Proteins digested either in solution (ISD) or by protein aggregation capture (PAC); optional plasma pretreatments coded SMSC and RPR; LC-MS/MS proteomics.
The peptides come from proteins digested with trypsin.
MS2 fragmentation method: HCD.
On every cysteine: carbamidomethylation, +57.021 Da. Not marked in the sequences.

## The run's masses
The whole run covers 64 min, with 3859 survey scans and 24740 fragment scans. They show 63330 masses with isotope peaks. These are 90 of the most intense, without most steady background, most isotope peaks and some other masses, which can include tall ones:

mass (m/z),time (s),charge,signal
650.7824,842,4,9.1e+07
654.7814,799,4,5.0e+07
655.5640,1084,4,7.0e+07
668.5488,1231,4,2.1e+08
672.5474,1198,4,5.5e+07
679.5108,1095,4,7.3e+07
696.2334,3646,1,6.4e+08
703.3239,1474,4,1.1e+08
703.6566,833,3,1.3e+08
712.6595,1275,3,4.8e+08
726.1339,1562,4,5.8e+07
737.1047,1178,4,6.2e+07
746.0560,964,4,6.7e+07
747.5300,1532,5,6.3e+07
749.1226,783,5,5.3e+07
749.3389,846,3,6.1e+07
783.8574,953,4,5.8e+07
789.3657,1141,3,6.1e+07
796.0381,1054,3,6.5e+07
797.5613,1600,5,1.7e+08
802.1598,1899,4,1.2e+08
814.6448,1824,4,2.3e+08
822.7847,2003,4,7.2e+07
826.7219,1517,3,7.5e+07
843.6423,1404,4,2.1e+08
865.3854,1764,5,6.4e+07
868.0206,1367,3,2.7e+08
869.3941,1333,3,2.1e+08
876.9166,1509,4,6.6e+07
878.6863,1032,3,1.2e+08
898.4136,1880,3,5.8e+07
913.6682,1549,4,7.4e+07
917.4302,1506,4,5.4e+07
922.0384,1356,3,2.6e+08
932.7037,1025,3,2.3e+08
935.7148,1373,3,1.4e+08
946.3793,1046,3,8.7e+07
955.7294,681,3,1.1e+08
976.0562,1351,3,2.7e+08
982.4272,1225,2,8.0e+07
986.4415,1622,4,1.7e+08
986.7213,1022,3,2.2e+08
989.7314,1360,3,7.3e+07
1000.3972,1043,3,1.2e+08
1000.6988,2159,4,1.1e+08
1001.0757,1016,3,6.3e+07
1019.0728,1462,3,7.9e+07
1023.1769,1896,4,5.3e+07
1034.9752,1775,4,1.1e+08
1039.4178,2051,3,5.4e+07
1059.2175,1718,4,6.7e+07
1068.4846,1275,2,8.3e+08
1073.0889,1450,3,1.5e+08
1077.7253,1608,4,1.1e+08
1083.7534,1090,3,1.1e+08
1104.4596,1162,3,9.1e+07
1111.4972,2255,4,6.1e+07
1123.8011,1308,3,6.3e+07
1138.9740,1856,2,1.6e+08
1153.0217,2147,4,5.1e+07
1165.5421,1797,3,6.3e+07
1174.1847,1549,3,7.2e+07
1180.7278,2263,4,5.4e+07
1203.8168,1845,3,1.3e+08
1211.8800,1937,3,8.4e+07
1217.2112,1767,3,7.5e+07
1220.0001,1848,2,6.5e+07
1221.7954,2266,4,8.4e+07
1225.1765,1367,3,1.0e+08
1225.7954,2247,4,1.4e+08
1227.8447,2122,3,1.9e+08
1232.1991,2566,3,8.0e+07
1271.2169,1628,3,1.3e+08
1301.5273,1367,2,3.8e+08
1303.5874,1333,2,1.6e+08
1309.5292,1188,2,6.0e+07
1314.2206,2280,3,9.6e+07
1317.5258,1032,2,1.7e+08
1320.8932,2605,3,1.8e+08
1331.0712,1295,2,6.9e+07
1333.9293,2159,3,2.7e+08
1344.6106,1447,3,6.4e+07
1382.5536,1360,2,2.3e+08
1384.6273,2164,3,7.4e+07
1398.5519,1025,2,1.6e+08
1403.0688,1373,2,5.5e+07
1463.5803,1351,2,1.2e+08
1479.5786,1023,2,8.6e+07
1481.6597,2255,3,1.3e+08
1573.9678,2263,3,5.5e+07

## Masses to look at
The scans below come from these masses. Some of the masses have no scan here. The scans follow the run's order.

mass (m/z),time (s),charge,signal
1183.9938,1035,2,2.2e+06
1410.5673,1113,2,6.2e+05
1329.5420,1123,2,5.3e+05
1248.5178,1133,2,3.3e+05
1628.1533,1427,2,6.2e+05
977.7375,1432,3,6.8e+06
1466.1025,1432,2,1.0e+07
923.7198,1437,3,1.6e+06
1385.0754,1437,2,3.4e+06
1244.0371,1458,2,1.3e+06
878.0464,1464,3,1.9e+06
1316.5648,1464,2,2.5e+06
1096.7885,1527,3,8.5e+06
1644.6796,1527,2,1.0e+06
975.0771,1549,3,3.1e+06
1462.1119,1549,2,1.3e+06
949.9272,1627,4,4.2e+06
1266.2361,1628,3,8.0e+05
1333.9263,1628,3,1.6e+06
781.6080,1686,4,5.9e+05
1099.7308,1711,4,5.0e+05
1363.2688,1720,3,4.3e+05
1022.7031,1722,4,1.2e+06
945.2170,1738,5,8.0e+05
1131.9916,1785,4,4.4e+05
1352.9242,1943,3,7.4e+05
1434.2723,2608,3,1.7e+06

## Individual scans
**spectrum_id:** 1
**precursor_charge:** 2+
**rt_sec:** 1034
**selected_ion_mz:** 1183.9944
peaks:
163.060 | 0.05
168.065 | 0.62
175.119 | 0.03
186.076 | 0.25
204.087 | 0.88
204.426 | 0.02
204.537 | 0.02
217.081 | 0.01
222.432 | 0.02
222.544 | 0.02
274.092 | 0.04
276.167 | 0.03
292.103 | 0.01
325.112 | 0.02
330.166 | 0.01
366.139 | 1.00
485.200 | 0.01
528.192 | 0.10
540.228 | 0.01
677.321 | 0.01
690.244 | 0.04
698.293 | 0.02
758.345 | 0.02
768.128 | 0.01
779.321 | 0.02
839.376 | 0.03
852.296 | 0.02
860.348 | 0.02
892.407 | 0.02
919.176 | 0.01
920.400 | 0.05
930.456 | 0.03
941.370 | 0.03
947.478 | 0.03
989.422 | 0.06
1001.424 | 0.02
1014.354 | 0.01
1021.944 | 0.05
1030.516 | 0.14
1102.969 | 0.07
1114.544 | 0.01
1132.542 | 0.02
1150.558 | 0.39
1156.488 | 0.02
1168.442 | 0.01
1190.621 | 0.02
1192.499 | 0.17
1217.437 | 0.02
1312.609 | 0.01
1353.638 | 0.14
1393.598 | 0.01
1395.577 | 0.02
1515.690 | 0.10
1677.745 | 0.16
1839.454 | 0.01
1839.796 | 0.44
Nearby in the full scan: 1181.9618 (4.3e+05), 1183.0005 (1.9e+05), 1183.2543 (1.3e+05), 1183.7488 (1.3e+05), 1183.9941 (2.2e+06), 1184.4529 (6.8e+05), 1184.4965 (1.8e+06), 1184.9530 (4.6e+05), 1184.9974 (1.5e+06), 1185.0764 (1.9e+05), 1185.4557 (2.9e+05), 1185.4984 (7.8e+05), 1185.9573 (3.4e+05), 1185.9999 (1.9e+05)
Assignment: SELVNETR with an N-glycan of about 1420 Da, composition not settled
Reliability: 0.90
Other possibilities: none found
Peak identities: y(1) +R (175.119) | y(2) +T (276.167) | b(2) +SE (217.081) | b(3) +L (330.166) | ox HexNAc-2H2O (168.065) | ox HexNAc-H2O (186.076) | ox HexNAc (204.087) | ox HexHexNAc (366.139) | ox Hex2HexNAc (528.192) | Y2^2 (677.321) | Y3^2 (758.345) | Y4^2 (839.376) | Y5^2 (920.400) | Y0 (947.478) | Y1 (1150.558) | Y2 (1353.638) | Y3 (1515.690) | Y4 (1677.745) | Y5 (1839.796)

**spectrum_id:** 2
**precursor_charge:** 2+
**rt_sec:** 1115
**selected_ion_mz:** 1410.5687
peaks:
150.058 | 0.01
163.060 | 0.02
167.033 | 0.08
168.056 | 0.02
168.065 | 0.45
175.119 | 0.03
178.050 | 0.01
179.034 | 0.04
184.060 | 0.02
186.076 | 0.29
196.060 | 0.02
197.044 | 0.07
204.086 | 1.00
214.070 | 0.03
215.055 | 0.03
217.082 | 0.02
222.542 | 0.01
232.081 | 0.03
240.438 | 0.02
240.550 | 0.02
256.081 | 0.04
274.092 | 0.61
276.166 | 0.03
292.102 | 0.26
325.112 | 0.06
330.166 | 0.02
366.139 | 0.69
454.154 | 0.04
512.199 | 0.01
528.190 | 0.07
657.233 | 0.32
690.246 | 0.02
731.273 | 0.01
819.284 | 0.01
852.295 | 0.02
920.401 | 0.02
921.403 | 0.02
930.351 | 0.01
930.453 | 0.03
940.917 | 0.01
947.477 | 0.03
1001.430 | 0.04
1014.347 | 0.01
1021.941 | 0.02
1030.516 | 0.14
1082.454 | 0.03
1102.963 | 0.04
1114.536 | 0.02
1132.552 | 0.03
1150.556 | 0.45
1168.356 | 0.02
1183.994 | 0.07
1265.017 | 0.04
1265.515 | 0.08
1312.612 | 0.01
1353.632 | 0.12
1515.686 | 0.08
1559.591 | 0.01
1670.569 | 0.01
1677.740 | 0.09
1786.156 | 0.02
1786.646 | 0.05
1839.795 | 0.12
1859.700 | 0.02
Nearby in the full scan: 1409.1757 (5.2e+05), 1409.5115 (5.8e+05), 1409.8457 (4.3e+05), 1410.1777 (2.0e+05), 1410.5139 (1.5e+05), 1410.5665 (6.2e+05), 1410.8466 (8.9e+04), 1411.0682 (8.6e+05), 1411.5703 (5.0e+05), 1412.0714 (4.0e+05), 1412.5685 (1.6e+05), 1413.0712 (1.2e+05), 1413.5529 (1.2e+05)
Assignment: SELVNETR plus an N-glycan near 1873 Da; its composition is open
Reliability: 0.90
Other possibilities: none found
Peak identities: y(1) +R (175.119) | y(2) +T (276.166) | b(2) +SE (217.082) | b(3) +L (330.166) | ox HexNAc-2H2O (168.065) | ox HexNAc-H2O (186.076) | ox HexNAc (204.086) | ox NeuAc-H2O (274.092) | ox NeuAc (292.102) | ox HexHexNAc (366.139) | ox Hex2HexNAc (528.190) | ox HexHexNAcNeuAc (657.233) | Y5^2 (920.401) | Y0 (947.477) | Y1 (1150.556) | Y2 (1353.632) | Y3 (1515.686) | Y4 (1677.740) | Y5 (1839.795)

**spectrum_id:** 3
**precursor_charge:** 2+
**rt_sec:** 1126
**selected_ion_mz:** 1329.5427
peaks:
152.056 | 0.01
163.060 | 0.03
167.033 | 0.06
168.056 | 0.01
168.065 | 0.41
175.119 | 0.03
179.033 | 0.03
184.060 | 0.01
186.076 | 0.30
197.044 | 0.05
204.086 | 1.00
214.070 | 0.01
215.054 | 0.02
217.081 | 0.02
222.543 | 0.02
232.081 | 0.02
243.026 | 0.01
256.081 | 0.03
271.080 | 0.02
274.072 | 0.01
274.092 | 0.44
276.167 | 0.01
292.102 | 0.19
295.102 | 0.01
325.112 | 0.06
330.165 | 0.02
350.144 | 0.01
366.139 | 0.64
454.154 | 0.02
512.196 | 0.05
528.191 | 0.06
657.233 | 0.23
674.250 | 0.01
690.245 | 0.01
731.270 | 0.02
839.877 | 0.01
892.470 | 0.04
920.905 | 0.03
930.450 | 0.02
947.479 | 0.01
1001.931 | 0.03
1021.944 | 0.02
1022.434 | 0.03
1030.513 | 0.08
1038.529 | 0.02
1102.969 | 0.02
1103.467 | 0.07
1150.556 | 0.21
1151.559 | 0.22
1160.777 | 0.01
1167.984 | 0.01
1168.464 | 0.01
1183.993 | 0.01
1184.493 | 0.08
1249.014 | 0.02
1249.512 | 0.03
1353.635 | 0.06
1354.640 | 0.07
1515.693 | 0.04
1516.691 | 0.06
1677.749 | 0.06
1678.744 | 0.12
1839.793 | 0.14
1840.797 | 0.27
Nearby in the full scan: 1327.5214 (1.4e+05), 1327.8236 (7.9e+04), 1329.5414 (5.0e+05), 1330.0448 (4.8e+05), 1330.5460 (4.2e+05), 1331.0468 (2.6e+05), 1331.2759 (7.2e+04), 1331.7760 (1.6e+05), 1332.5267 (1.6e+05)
Assignment: SELVNETR carrying about 1711 Da of N-glycan of unsettled composition
Reliability: 0.90
Other possibilities: none found
Peak identities: y(1) +R (175.119) | y(2) +T (276.167) | b(2) +SE (217.081) | b(3) +L (330.165) | ox HexNAc-2H2O (168.065) | ox HexNAc-H2O (186.076) | ox HexNAc (204.086) | ox NeuAc-H2O (274.092) | ox NeuAc (292.102) | ox HexHexNAc (366.139) | ox Hex2HexNAc (528.191) | ox HexHexNAcNeuAc (657.233) | Y0 (947.479) | Y1 (1150.556) | Y2 (1353.635) | Y3 (1515.693) | Y4 (1677.749) | Y5 (1839.793) | Y1+i (1151.559) | Y2+i (1354.640) | Y3+i (1516.691) | Y5+i (1840.797)

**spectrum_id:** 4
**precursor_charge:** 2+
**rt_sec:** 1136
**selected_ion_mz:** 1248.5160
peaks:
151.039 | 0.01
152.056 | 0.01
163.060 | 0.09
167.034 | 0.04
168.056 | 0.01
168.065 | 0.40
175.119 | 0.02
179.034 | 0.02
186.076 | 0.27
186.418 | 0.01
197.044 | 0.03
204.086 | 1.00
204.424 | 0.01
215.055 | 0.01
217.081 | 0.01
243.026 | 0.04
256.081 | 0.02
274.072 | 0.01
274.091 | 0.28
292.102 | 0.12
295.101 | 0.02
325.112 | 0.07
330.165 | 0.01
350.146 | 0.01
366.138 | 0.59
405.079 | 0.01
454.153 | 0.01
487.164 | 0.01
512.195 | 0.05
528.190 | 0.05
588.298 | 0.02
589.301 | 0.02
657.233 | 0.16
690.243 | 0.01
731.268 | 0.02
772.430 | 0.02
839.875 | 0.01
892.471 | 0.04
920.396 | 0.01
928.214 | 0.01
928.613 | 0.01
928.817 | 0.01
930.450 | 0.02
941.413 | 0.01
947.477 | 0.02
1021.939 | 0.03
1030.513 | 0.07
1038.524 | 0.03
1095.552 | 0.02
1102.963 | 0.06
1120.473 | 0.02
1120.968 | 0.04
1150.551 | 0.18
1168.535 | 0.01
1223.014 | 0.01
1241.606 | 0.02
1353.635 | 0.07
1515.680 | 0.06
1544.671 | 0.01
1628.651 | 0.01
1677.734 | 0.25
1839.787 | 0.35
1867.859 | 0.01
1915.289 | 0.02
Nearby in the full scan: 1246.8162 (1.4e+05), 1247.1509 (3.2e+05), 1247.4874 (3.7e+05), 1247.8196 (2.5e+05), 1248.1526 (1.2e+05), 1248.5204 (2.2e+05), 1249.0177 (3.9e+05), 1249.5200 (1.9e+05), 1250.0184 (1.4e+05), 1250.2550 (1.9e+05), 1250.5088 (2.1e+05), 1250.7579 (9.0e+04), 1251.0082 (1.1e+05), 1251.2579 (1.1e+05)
Assignment: SELVNETR plus an N-glycan near 1549 Da; its composition is open
Reliability: 0.90
Other possibilities: none found
Peak identities: y(1) +R (175.119) | b(2) +SE (217.081) | b(3) +L (330.165) | ox HexNAc-2H2O (168.065) | ox HexNAc-H2O (186.076) | ox HexNAc (204.086) | ox NeuAc-H2O (274.091) | ox NeuAc (292.102) | ox HexHexNAc (366.138) | ox Hex2HexNAc (528.190) | ox HexHexNAcNeuAc (657.233) | Y5^2 (920.396) | Y0 (947.477) | Y1 (1150.551) | Y2 (1353.635) | Y3 (1515.680) | Y4 (1677.734) | Y5 (1839.787)

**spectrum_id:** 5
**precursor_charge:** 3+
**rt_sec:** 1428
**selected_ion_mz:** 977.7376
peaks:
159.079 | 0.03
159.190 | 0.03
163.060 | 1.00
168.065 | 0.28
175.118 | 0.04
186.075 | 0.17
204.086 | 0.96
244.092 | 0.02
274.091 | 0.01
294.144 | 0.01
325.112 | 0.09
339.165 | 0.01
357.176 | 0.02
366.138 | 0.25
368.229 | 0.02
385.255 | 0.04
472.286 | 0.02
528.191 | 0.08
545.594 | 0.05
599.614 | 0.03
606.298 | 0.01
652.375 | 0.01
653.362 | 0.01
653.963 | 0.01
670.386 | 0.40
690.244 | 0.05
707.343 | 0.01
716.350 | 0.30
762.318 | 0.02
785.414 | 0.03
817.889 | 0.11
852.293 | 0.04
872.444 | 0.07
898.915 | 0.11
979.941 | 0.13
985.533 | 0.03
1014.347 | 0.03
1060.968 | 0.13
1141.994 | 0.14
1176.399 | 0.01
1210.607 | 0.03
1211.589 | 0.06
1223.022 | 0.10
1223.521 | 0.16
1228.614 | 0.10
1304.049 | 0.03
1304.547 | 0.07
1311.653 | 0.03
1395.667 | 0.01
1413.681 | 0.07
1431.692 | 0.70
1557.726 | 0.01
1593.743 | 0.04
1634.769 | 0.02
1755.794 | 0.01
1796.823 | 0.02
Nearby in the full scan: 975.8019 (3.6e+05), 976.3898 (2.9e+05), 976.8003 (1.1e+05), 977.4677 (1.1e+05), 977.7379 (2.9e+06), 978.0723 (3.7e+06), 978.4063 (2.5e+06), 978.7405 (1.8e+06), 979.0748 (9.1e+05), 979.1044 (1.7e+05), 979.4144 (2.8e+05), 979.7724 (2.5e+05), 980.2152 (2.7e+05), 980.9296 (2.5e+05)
Assignment: EN[Glycan:HexNAc2Hex8]ISDPTSPLR
Reliability: 0.90
Other possibilities: none found
Peak identities: y(1) +R (175.118) | y(3) +PL (385.255) | y(4) +S (472.286) | y(6) +PT (670.386) | y(7) +D (785.414) | y(8) +S (872.444) | y(9) +I (985.533) | b(2) +EN (244.092) | b(3) +I (357.176) | y(3)-17 (368.229) | y(6)-18 (652.375) | y(6)-17 (653.362) | b(3)-18 (339.165) | ox HexNAc-2H2O (168.065) | ox HexNAc-H2O (186.075) | ox HexNAc (204.086) | ox HexHexNAc (366.138) | ox Hex2HexNAc (528.191) | Y2^3 (545.594) | Y3^3 (599.614) | Y1^2 (716.350) | Y2^2 (817.889) | Y3^2 (898.915) | Y4^2 (979.941) | Y5^2 (1060.968) | Y0 (1228.614) | Y1 (1431.692) | Y2 (1634.769) | Y3 (1796.823)

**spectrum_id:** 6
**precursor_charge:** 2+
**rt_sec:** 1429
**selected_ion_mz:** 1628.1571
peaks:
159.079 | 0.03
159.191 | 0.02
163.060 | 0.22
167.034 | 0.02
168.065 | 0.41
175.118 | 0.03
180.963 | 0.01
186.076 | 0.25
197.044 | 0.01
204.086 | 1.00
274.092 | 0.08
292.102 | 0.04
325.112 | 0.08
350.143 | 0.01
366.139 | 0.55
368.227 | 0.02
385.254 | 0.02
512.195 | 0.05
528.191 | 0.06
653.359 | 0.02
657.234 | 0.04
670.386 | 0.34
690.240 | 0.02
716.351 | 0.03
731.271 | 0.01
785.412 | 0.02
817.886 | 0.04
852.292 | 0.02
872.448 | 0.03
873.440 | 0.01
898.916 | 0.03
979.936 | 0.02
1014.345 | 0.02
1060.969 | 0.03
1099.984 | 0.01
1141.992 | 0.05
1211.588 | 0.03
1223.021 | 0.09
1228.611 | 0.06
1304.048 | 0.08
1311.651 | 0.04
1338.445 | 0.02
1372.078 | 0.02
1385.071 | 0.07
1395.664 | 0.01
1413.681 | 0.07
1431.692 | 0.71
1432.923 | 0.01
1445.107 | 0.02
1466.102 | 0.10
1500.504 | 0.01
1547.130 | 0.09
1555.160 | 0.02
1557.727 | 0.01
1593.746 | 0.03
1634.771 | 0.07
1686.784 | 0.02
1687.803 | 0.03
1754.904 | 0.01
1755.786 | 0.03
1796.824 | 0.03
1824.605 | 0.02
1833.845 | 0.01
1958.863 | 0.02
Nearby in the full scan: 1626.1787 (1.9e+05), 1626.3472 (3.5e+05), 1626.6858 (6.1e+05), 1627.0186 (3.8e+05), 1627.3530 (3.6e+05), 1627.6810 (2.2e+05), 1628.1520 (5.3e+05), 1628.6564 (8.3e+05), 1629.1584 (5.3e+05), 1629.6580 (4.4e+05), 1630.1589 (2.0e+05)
Assignment: ENISDPTSPLR with an N-glycan of about 2027 Da, composition not settled
Reliability: 0.90
Other possibilities: none found
Peak identities: y(1) +R (175.118) | y(3) +PL (385.254) | y(6) +PTS (670.386) | y(7) +D (785.412) | y(8) +S (872.448) | y(3)-17 (368.227) | y(6)-17 (653.359) | ox HexNAc-2H2O (168.065) | ox HexNAc-H2O (186.076) | ox HexNAc (204.086) | ox HexHexNAc (366.139) | ox Hex2HexNAc (528.191) | Y1^2 (716.351) | Y2^2 (817.886) | Y3^2 (898.916) | Y4^2 (979.936) | Y5^2 (1060.969) | Y0 (1228.611) | Y1 (1431.692) | Y2 (1634.771) | Y3 (1796.824) | Y4 (1958.863)

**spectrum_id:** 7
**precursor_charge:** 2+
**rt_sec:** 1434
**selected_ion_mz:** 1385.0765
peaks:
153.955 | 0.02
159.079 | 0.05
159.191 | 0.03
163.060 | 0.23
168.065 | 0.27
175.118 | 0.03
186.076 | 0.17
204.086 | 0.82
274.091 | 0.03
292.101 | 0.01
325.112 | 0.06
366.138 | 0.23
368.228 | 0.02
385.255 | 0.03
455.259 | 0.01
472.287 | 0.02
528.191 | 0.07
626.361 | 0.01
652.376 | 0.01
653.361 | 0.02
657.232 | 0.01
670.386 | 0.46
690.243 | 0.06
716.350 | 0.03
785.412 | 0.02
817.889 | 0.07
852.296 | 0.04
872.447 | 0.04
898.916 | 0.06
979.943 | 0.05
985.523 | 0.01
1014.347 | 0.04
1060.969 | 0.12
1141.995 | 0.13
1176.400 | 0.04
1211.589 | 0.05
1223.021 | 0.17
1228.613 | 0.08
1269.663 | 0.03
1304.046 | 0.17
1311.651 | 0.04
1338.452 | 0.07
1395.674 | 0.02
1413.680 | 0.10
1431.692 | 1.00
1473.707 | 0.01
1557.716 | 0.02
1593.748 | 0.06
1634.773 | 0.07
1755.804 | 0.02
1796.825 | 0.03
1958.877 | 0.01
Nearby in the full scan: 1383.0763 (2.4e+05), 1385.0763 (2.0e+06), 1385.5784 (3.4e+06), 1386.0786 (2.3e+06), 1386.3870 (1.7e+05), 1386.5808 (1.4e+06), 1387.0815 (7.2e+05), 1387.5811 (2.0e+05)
Assignment: ENISDPTSPLR, glycosylated (about 1541 Da of glycan, composition uncertain)
Reliability: 0.90
Other possibilities: none found
Peak identities: y(1) +R (175.118) | y(3) +PL (385.255) | y(4) +S (472.287) | y(6) +PT (670.386) | y(7) +D (785.412) | y(8) +S (872.447) | y(9) +I (985.523) | y(3)-17 (368.228) | y(4)-17 (455.259) | y(6)-18 (652.376) | y(6)-17 (653.361) | ox HexNAc-2H2O (168.065) | ox HexNAc-H2O (186.076) | ox HexNAc (204.086) | ox HexHexNAc (366.138) | ox Hex2HexNAc (528.191) | Y1^2 (716.350) | Y2^2 (817.889) | Y3^2 (898.916) | Y4^2 (979.943) | Y5^2 (1060.969) | Y0 (1228.613) | Y1 (1431.692) | Y2 (1634.773) | Y3 (1796.825) | Y4 (1958.877)

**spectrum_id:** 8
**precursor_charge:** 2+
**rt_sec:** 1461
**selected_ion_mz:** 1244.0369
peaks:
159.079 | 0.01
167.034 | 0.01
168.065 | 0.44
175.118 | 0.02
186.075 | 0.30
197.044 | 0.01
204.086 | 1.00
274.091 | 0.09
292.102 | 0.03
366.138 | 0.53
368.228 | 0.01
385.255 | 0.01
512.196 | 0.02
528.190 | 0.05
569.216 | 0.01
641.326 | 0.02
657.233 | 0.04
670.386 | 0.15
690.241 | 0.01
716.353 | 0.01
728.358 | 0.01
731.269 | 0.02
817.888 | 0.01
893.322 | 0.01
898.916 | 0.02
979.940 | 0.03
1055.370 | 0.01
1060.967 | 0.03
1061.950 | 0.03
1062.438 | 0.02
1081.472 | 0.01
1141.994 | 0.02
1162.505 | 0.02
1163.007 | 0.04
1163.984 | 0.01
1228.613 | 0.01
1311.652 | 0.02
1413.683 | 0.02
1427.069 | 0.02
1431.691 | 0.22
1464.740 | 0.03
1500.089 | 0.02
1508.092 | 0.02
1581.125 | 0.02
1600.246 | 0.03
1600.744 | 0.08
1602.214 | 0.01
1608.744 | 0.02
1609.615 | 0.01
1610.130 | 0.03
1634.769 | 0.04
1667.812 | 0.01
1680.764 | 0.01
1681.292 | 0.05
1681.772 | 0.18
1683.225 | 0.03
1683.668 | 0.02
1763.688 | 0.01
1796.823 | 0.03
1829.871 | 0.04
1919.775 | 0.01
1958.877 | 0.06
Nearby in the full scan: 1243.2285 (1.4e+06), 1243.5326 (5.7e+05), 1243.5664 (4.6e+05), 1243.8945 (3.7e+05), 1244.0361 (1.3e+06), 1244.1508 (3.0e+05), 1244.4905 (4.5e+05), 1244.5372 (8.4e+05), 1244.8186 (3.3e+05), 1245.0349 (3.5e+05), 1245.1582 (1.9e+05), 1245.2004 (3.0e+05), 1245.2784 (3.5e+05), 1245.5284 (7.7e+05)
Assignment: ENISDPTSPLR with an N-glycan of about 1257 Da, composition not settled, taking the precursor as the M+1 isotope peak
Reliability: 0.90
Other possibilities: none found
Peak identities: y(1) +R (175.118) | y(3) +PL (385.255) | y(6) +PTS (670.386) | y(3)-17 (368.228) | ox HexNAc-2H2O (168.065) | ox HexNAc-H2O (186.075) | ox HexNAc (204.086) | ox HexHexNAc (366.138) | ox Hex2HexNAc (528.190) | Y1^2 (716.353) | Y2^2 (817.888) | Y3^2 (898.916) | Y4^2 (979.940) | Y5^2 (1060.967) | Y0 (1228.613) | Y1 (1431.691) | Y2 (1634.769) | Y3 (1796.823) | Y4 (1958.877)

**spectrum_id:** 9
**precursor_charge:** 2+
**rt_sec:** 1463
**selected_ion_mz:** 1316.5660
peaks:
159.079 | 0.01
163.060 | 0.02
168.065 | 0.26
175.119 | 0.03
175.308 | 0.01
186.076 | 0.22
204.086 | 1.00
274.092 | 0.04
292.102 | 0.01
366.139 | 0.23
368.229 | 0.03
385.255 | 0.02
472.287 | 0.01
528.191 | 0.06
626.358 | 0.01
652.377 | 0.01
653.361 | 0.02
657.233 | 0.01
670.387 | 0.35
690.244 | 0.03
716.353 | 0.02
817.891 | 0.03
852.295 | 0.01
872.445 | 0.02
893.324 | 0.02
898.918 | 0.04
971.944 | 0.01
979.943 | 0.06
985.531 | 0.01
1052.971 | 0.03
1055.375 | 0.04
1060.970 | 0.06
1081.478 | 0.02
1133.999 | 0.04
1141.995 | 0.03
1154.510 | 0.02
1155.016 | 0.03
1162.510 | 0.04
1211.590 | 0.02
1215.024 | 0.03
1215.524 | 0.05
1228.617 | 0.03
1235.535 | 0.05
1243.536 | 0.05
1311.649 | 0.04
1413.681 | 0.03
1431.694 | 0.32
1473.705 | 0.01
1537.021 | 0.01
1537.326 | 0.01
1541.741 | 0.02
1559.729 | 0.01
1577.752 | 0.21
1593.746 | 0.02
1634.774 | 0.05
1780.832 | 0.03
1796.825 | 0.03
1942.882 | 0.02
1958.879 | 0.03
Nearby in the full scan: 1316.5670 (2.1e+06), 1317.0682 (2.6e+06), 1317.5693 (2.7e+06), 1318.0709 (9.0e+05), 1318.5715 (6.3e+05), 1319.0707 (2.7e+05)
Assignment: ENISDPTSPLR, glycosylated (about 1404 Da of glycan, composition uncertain)
Reliability: 0.90
Other possibilities: none found
Peak identities: y(1) +R (175.119) | y(3) +PL (385.255) | y(4) +S (472.287) | y(6) +PT (670.387) | y(8) +SD (872.445) | y(9) +I (985.531) | y(3)-17 (368.229) | y(6)-18 (652.377) | y(6)-17 (653.361) | ox HexNAc-2H2O (168.065) | ox HexNAc-H2O (186.076) | ox HexNAc (204.086) | ox HexHexNAc (366.139) | ox Hex2HexNAc (528.191) | Y1^2 (716.353) | Y2^2 (817.891) | Y3^2 (898.918) | Y4^2 (979.943) | Y5^2 (1060.970) | Y0 (1228.617) | Y1 (1431.694) | Y1+Fuc (1577.752) | Y2 (1634.774) | Y2+Fuc (1780.832) | Y3 (1796.825) | Y4 (1958.879)

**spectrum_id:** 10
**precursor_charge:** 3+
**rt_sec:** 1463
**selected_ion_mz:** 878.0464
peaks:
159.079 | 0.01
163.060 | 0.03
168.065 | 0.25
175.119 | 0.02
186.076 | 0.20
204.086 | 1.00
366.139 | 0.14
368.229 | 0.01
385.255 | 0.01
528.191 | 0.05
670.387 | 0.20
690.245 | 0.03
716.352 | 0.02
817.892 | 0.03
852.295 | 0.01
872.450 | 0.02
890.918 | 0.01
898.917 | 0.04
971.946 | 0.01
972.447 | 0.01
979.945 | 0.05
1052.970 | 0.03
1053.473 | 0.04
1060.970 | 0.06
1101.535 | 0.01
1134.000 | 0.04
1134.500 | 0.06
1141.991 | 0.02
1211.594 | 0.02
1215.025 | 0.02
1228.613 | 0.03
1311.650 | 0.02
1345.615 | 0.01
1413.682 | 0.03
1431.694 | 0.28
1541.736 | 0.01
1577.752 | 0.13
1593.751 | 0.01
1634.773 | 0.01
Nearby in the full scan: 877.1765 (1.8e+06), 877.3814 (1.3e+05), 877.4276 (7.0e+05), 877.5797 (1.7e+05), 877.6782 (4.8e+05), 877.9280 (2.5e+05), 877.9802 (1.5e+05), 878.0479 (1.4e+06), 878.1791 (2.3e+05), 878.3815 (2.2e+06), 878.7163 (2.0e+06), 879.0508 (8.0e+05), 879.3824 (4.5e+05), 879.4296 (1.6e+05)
Assignment: EN[Glycan:HexNAc3Hex4Fuc1]ISDPTSPLR
Reliability: 0.90
Other possibilities: none found
Peak identities: y(1) +R (175.119) | y(3) +PL (385.255) | y(6) +PTS (670.387) | y(8) +SD (872.450) | y(3)-17 (368.229) | ox HexNAc-2H2O (168.065) | ox HexNAc-H2O (186.076) | ox HexNAc (204.086) | ox HexHexNAc (366.139) | ox Hex2HexNAc (528.191) | Y1^2 (716.352) | Y2^2 (817.892) | Y2+Fuc^2 (890.918) | Y3^2 (898.917) | Y4^2 (979.945) | Y5^2 (1060.970) | Y0 (1228.613) | Y1 (1431.694) | Y1+Fuc (1577.752) | Y2 (1634.773)

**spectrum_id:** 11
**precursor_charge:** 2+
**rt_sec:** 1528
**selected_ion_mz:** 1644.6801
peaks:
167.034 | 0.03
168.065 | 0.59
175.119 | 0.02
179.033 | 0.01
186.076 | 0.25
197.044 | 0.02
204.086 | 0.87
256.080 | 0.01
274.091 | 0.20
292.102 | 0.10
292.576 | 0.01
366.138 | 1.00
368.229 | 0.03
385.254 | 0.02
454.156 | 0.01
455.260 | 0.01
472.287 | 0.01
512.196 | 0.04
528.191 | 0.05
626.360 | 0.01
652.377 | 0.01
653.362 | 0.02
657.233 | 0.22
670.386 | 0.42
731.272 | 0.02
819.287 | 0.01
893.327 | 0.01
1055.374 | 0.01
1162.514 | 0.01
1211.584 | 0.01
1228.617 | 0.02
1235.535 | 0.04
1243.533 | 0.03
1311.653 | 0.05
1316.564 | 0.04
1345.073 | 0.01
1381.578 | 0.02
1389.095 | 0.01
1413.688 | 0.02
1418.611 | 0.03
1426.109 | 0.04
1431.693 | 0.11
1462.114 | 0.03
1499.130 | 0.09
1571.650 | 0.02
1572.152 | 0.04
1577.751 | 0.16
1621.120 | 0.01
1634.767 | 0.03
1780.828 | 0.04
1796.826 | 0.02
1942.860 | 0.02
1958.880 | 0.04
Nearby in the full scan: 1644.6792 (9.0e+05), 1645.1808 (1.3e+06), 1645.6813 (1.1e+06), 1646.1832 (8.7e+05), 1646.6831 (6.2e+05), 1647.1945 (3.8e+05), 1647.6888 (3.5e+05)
Assignment: EN[Glycan:HexNAc4Hex5Fuc1NeuAc1]ISDPTSPLR
Reliability: 0.90
Other possibilities: none found
Peak identities: y(1) +R (175.119) | y(3) +PL (385.254) | y(4) +S (472.287) | y(6) +PT (670.386) | y(3)-17 (368.229) | y(4)-17 (455.260) | y(6)-18 (652.377) | y(6)-17 (653.362) | ox HexNAc-2H2O (168.065) | ox HexNAc-H2O (186.076) | ox HexNAc (204.086) | ox NeuAc-H2O (274.091) | ox NeuAc (292.102) | ox HexHexNAc (366.138) | ox HexHexNAcFuc (512.196) | ox Hex2HexNAc (528.191) | ox HexHexNAcNeuAc (657.233) | Y0 (1228.617) | Y1 (1431.693) | Y1+Fuc (1577.751) | Y2 (1634.767) | Y2+Fuc (1780.828) | Y3 (1796.826) | Y4 (1958.880)

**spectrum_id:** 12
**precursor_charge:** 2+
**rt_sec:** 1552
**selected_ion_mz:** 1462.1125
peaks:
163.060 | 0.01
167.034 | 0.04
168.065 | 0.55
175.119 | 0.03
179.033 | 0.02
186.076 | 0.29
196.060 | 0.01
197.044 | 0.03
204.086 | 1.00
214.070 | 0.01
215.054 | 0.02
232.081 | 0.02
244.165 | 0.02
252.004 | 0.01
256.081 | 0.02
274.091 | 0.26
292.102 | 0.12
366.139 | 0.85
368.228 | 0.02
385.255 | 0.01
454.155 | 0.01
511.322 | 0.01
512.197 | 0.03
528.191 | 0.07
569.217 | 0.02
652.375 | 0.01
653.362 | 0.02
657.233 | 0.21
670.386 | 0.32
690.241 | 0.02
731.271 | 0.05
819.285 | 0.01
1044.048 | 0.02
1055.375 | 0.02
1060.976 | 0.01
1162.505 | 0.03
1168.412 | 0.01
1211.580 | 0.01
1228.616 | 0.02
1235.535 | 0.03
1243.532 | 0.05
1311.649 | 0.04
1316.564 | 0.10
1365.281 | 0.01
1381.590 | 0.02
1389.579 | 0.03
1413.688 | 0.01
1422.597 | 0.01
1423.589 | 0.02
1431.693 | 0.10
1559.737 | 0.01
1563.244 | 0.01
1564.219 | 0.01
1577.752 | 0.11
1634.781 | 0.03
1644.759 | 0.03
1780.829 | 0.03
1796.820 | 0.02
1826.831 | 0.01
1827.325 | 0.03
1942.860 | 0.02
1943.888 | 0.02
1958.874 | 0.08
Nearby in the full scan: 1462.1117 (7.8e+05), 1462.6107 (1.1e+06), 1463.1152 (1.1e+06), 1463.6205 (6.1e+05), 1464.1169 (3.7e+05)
Assignment: EN[Glycan:HexNAc3Hex4Fuc1NeuAc1]ISDPTSPLR
Reliability: 0.90
Other possibilities: none found
Peak identities: y(1) +R (175.119) | y(3) +PL (385.255) | y(6) +PTS (670.386) | y(3)-17 (368.228) | y(6)-18 (652.375) | y(6)-17 (653.362) | ox HexNAc-2H2O (168.065) | ox HexNAc-H2O (186.076) | ox HexNAc (204.086) | ox NeuAc-H2O (274.091) | ox NeuAc (292.102) | ox HexHexNAc (366.139) | ox HexHexNAcFuc (512.197) | ox Hex2HexNAc (528.191) | ox HexHexNAcNeuAc (657.233) | Y5^2 (1060.976) | Y0 (1228.616) | Y1 (1431.693) | Y1+Fuc (1577.752) | Y2 (1634.781) | Y2+Fuc (1780.829) | Y3 (1796.820) | Y4 (1958.874)

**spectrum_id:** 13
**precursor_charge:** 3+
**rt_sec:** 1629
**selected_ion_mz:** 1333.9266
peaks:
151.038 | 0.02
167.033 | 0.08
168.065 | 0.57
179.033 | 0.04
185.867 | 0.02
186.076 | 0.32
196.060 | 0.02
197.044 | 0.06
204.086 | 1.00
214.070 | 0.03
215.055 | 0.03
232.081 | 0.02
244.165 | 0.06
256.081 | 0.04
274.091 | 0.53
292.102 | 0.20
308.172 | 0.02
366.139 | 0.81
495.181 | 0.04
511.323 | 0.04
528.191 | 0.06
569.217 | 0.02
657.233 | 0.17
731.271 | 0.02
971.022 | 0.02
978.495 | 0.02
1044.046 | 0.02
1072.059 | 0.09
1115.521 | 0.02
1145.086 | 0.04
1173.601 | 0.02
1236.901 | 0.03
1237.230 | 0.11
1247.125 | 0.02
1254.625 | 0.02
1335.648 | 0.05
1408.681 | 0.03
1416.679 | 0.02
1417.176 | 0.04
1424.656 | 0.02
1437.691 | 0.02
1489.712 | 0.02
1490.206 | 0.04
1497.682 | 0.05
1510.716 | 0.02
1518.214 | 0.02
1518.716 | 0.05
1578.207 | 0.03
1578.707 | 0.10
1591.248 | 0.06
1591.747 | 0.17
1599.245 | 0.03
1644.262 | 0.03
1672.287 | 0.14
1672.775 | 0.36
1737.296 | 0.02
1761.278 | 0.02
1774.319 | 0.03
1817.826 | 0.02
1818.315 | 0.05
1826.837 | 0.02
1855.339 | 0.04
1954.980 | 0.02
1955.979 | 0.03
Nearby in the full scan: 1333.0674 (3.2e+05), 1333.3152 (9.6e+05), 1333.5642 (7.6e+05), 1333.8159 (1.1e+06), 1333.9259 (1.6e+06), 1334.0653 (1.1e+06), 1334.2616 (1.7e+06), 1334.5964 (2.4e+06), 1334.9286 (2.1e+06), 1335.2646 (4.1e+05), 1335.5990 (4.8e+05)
Assignment: not identified

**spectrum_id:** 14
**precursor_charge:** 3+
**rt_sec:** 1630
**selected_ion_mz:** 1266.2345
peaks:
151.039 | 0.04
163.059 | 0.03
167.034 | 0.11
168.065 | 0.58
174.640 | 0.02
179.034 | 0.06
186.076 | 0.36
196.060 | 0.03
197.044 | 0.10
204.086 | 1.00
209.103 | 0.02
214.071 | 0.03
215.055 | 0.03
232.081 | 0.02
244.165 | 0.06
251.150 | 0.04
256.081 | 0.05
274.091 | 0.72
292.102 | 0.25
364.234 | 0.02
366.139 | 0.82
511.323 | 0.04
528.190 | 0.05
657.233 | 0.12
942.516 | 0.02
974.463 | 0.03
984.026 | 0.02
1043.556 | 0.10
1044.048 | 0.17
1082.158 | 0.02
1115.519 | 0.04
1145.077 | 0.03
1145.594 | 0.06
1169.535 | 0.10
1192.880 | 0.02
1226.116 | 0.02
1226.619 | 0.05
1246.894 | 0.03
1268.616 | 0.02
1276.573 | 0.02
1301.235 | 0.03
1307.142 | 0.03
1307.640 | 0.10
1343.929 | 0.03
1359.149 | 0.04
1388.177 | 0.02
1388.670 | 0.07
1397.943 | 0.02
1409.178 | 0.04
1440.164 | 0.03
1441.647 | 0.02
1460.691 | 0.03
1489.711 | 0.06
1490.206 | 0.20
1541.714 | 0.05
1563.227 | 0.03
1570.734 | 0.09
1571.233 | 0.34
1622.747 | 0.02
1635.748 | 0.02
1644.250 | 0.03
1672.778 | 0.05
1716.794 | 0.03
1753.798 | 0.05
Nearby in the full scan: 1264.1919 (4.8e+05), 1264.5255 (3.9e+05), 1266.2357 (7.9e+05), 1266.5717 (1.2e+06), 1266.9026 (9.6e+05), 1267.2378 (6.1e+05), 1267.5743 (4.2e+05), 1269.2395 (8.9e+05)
Assignment: LHINHNNLTESVGPLPK plus an N-glycan near 1914 Da; its composition is open
Reliability: 0.90
Other possibilities: none found
Peak identities: y(2) +PK (244.165) | y(5) +GPL (511.323) | b(2) +LH (251.150) | b(3) +I (364.234) | ox HexNAc-2H2O (168.065) | ox HexNAc-H2O (186.076) | ox HexNAc (204.086) | ox NeuAc-H2O (274.091) | ox NeuAc (292.102) | ox HexHexNAc (366.139) | ox Hex2HexNAc (528.190) | ox HexHexNAcNeuAc (657.233) | Y1^2 (1043.556) | Y2^2 (1145.077) | Y3^2 (1226.116) | Y4^2 (1307.142) | Y5^2 (1388.177) | Y3^2+i (1226.619) | Y5^2+i (1388.670)

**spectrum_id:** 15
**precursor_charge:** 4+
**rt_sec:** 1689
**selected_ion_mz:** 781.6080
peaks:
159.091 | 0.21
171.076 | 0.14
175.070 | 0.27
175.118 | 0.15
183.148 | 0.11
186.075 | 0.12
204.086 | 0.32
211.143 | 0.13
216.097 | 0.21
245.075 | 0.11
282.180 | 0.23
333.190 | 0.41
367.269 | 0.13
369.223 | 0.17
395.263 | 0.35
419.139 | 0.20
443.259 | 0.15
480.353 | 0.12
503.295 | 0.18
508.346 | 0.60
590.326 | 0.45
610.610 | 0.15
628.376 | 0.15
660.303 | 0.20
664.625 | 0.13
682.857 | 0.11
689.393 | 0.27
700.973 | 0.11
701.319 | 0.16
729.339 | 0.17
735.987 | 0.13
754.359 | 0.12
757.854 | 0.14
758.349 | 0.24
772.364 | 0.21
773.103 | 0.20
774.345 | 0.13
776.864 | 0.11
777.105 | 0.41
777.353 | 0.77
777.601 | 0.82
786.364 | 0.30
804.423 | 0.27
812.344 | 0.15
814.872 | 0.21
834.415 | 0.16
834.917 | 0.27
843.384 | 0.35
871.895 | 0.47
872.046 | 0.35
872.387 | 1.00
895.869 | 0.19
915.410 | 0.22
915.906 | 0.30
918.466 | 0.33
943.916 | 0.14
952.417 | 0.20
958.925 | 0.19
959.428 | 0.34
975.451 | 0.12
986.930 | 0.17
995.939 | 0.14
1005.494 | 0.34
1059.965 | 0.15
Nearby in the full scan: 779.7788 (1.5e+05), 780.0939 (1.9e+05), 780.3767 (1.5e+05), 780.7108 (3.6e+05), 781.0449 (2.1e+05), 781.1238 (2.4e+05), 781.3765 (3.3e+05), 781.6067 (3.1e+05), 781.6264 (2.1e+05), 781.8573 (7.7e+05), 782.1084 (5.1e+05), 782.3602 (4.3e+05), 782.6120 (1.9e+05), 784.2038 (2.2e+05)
Assignment: SSEDLKPCDTSSTHTGSISQSNDVSGIWK
Reliability: 0.90
Other possibilities: none found
Peak identities: y(2) +WK (333.190) | y(4) +GI (503.295) | y(5) +S (590.326) | y(6) +V (689.393) | y(7) +D (804.423) | y(8) +N (918.466) | y(9) +S (1005.494) | b(2) +SS (175.070) | b(4) +ED (419.139) | b(17)^2 (895.869) | b(18)^2 +I (952.417) | b(19)^2 +S (995.939) | b(20)^2 +Q (1059.965) | b(21)^3 +S (735.987) | b(23)^3 +ND (812.344) | b(19)-18^2 (986.930) | precursor-18^4 (777.105) | precursor-17^4 (777.353) | W immonium (159.091) | precursor-17^4+i (777.601)

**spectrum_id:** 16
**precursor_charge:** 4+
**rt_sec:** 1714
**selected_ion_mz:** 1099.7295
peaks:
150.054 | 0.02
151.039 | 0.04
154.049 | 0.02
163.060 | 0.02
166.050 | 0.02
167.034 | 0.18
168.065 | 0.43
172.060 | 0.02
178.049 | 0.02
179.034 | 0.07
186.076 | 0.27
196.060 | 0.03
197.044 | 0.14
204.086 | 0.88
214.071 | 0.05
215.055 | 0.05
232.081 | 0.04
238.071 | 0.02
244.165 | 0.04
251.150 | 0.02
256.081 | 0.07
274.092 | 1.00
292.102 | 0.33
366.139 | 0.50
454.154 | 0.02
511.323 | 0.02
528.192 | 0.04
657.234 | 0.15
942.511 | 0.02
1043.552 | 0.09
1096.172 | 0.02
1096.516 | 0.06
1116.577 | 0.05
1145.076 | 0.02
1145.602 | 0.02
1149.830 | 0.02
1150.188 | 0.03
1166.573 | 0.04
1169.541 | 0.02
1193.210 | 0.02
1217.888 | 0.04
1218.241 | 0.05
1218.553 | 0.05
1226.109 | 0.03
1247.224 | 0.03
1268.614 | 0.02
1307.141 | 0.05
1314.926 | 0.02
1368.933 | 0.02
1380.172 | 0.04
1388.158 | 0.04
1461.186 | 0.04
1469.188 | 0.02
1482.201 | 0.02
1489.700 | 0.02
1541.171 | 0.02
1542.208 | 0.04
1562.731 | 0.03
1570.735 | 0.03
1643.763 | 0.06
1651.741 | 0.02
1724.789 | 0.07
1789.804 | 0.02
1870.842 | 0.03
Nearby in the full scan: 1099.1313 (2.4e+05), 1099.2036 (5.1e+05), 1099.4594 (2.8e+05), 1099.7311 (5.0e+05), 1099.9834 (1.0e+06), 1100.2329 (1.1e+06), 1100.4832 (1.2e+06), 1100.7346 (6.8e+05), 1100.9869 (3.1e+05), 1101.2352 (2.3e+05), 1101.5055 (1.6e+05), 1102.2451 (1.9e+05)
Assignment: none found

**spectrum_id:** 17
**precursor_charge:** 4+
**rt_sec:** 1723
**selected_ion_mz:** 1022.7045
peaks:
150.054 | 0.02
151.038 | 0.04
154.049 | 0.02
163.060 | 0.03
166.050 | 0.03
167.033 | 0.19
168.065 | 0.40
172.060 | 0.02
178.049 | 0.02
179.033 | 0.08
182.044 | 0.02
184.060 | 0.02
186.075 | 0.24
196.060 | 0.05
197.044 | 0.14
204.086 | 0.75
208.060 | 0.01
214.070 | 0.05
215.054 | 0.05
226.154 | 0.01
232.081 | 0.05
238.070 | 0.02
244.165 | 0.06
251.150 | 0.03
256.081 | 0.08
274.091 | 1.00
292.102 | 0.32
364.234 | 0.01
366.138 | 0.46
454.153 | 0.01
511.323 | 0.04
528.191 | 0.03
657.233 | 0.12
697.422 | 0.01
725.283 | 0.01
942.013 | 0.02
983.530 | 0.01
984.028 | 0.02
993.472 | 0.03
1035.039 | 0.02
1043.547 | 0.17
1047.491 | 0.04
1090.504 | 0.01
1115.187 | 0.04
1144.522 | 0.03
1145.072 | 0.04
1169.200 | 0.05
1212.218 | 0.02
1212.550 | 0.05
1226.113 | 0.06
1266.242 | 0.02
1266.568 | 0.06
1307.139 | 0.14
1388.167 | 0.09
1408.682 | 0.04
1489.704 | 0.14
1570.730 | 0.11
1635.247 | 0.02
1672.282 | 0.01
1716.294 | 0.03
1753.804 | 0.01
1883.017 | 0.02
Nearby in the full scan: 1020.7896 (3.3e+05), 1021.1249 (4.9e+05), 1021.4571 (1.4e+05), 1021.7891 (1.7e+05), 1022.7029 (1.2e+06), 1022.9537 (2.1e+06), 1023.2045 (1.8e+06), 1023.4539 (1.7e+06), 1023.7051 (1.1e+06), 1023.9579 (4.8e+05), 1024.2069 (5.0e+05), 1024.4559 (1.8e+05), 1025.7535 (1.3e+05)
Assignment: LHINHNN[Glycan:HexNAc4Hex5NeuAc2]LTESVGPLPK
Reliability: 0.90
Other possibilities: none found
Peak identities: y(2) +PK (244.165) | y(5) +GPL (511.323) | y(7) +SV (697.422) | b(2) +LH (251.150) | b(3) +I (364.234) | y(2)-18 (226.154) | ox HexNAc-2H2O (168.065) | ox HexNAc-H2O (186.075) | ox HexNAc (204.086) | ox NeuAc-H2O (274.091) | ox NeuAc (292.102) | ox HexHexNAc (366.138) | ox Hex2HexNAc (528.191) | ox HexHexNAcNeuAc (657.233) | Y0^2 (942.013) | Y1^2 (1043.547) | Y3^2 (1226.113) | Y4^2 (1307.139) | Y5^2 (1388.167) | Y0 (1883.017)

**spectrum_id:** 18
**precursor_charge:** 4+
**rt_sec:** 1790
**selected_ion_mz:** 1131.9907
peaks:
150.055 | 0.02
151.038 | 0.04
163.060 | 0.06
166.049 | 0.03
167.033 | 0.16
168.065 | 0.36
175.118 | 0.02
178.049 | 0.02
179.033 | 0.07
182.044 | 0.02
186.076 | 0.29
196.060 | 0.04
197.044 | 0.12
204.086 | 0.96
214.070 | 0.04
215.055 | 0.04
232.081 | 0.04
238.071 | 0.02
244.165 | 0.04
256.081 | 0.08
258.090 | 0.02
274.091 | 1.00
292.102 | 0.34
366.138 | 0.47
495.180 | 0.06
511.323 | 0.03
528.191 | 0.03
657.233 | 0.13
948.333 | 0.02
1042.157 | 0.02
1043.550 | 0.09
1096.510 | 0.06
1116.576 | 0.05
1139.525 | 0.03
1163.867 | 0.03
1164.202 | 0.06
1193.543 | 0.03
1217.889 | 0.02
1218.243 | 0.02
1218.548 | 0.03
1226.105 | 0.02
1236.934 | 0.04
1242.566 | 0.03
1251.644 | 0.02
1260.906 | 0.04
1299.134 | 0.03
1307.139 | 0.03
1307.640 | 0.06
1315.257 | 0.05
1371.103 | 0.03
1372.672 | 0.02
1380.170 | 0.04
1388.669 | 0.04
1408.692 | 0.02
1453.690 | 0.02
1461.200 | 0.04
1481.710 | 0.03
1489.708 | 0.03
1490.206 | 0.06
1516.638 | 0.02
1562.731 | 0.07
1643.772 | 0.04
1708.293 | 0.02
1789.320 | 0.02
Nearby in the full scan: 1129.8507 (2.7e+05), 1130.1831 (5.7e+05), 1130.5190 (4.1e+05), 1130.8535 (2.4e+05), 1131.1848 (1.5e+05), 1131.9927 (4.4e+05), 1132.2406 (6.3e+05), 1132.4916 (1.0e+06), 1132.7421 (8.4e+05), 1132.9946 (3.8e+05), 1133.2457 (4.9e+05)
Assignment: no confident match

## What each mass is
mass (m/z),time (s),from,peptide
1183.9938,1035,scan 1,"SELVNETR, glycosylated (about 1420 Da of glycan, composition uncertain)"
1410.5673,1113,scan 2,SELVNETR carrying about 1873 Da of N-glycan of unsettled composition
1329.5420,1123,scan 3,SELVNETR carrying about 1711 Da of N-glycan of unsettled composition
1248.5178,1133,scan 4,"SELVNETR with an N-glycan of about 1549 Da, composition not settled"
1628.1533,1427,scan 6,ENISDPTSPLR carrying about 2027 Da of N-glycan of unsettled composition
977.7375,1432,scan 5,EN[Glycan:HexNAc2Hex8]ISDPTSPLR
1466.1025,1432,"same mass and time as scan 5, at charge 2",EN[Glycan:HexNAc2Hex8]ISDPTSPLR
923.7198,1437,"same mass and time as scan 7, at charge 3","ENISDPTSPLR with an N-glycan of about 1541 Da, composition not settled"
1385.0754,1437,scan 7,ENISDPTSPLR plus an N-glycan near 1541 Da; its composition is open
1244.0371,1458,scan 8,"ENISDPTSPLR plus an N-glycan near 1257 Da; its composition is open, taking the precursor as the M+1 isotope peak"
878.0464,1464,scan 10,EN[Glycan:HexNAc3Hex4Fuc1]ISDPTSPLR
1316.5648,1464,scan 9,ENISDPTSPLR carrying about 1404 Da of N-glycan of unsettled composition
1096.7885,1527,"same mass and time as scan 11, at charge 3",EN[Glycan:HexNAc4Hex5Fuc1NeuAc1]ISDPTSPLR
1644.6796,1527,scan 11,EN[Glycan:HexNAc4Hex5Fuc1NeuAc1]ISDPTSPLR
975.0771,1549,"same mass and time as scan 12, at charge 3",EN[Glycan:HexNAc3Hex4Fuc1NeuAc1]ISDPTSPLR
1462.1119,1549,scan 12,EN[Glycan:HexNAc3Hex4Fuc1NeuAc1]ISDPTSPLR
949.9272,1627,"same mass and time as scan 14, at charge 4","LHINHNNLTESVGPLPK with an N-glycan of about 1914 Da, composition not settled"
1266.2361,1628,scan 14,LHINHNNLTESVGPLPK plus an N-glycan near 1914 Da; its composition is open
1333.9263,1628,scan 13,not assigned
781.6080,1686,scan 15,SSEDLKPCDTSSTHTGSISQSNDVSGIWK
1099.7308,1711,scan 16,not assigned
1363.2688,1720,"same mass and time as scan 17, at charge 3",LHINHNN[Glycan:HexNAc4Hex5NeuAc2]LTESVGPLPK
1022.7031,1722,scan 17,LHINHNN[Glycan:HexNAc4Hex5NeuAc2]LTESVGPLPK
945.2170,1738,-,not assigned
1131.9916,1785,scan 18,not assigned
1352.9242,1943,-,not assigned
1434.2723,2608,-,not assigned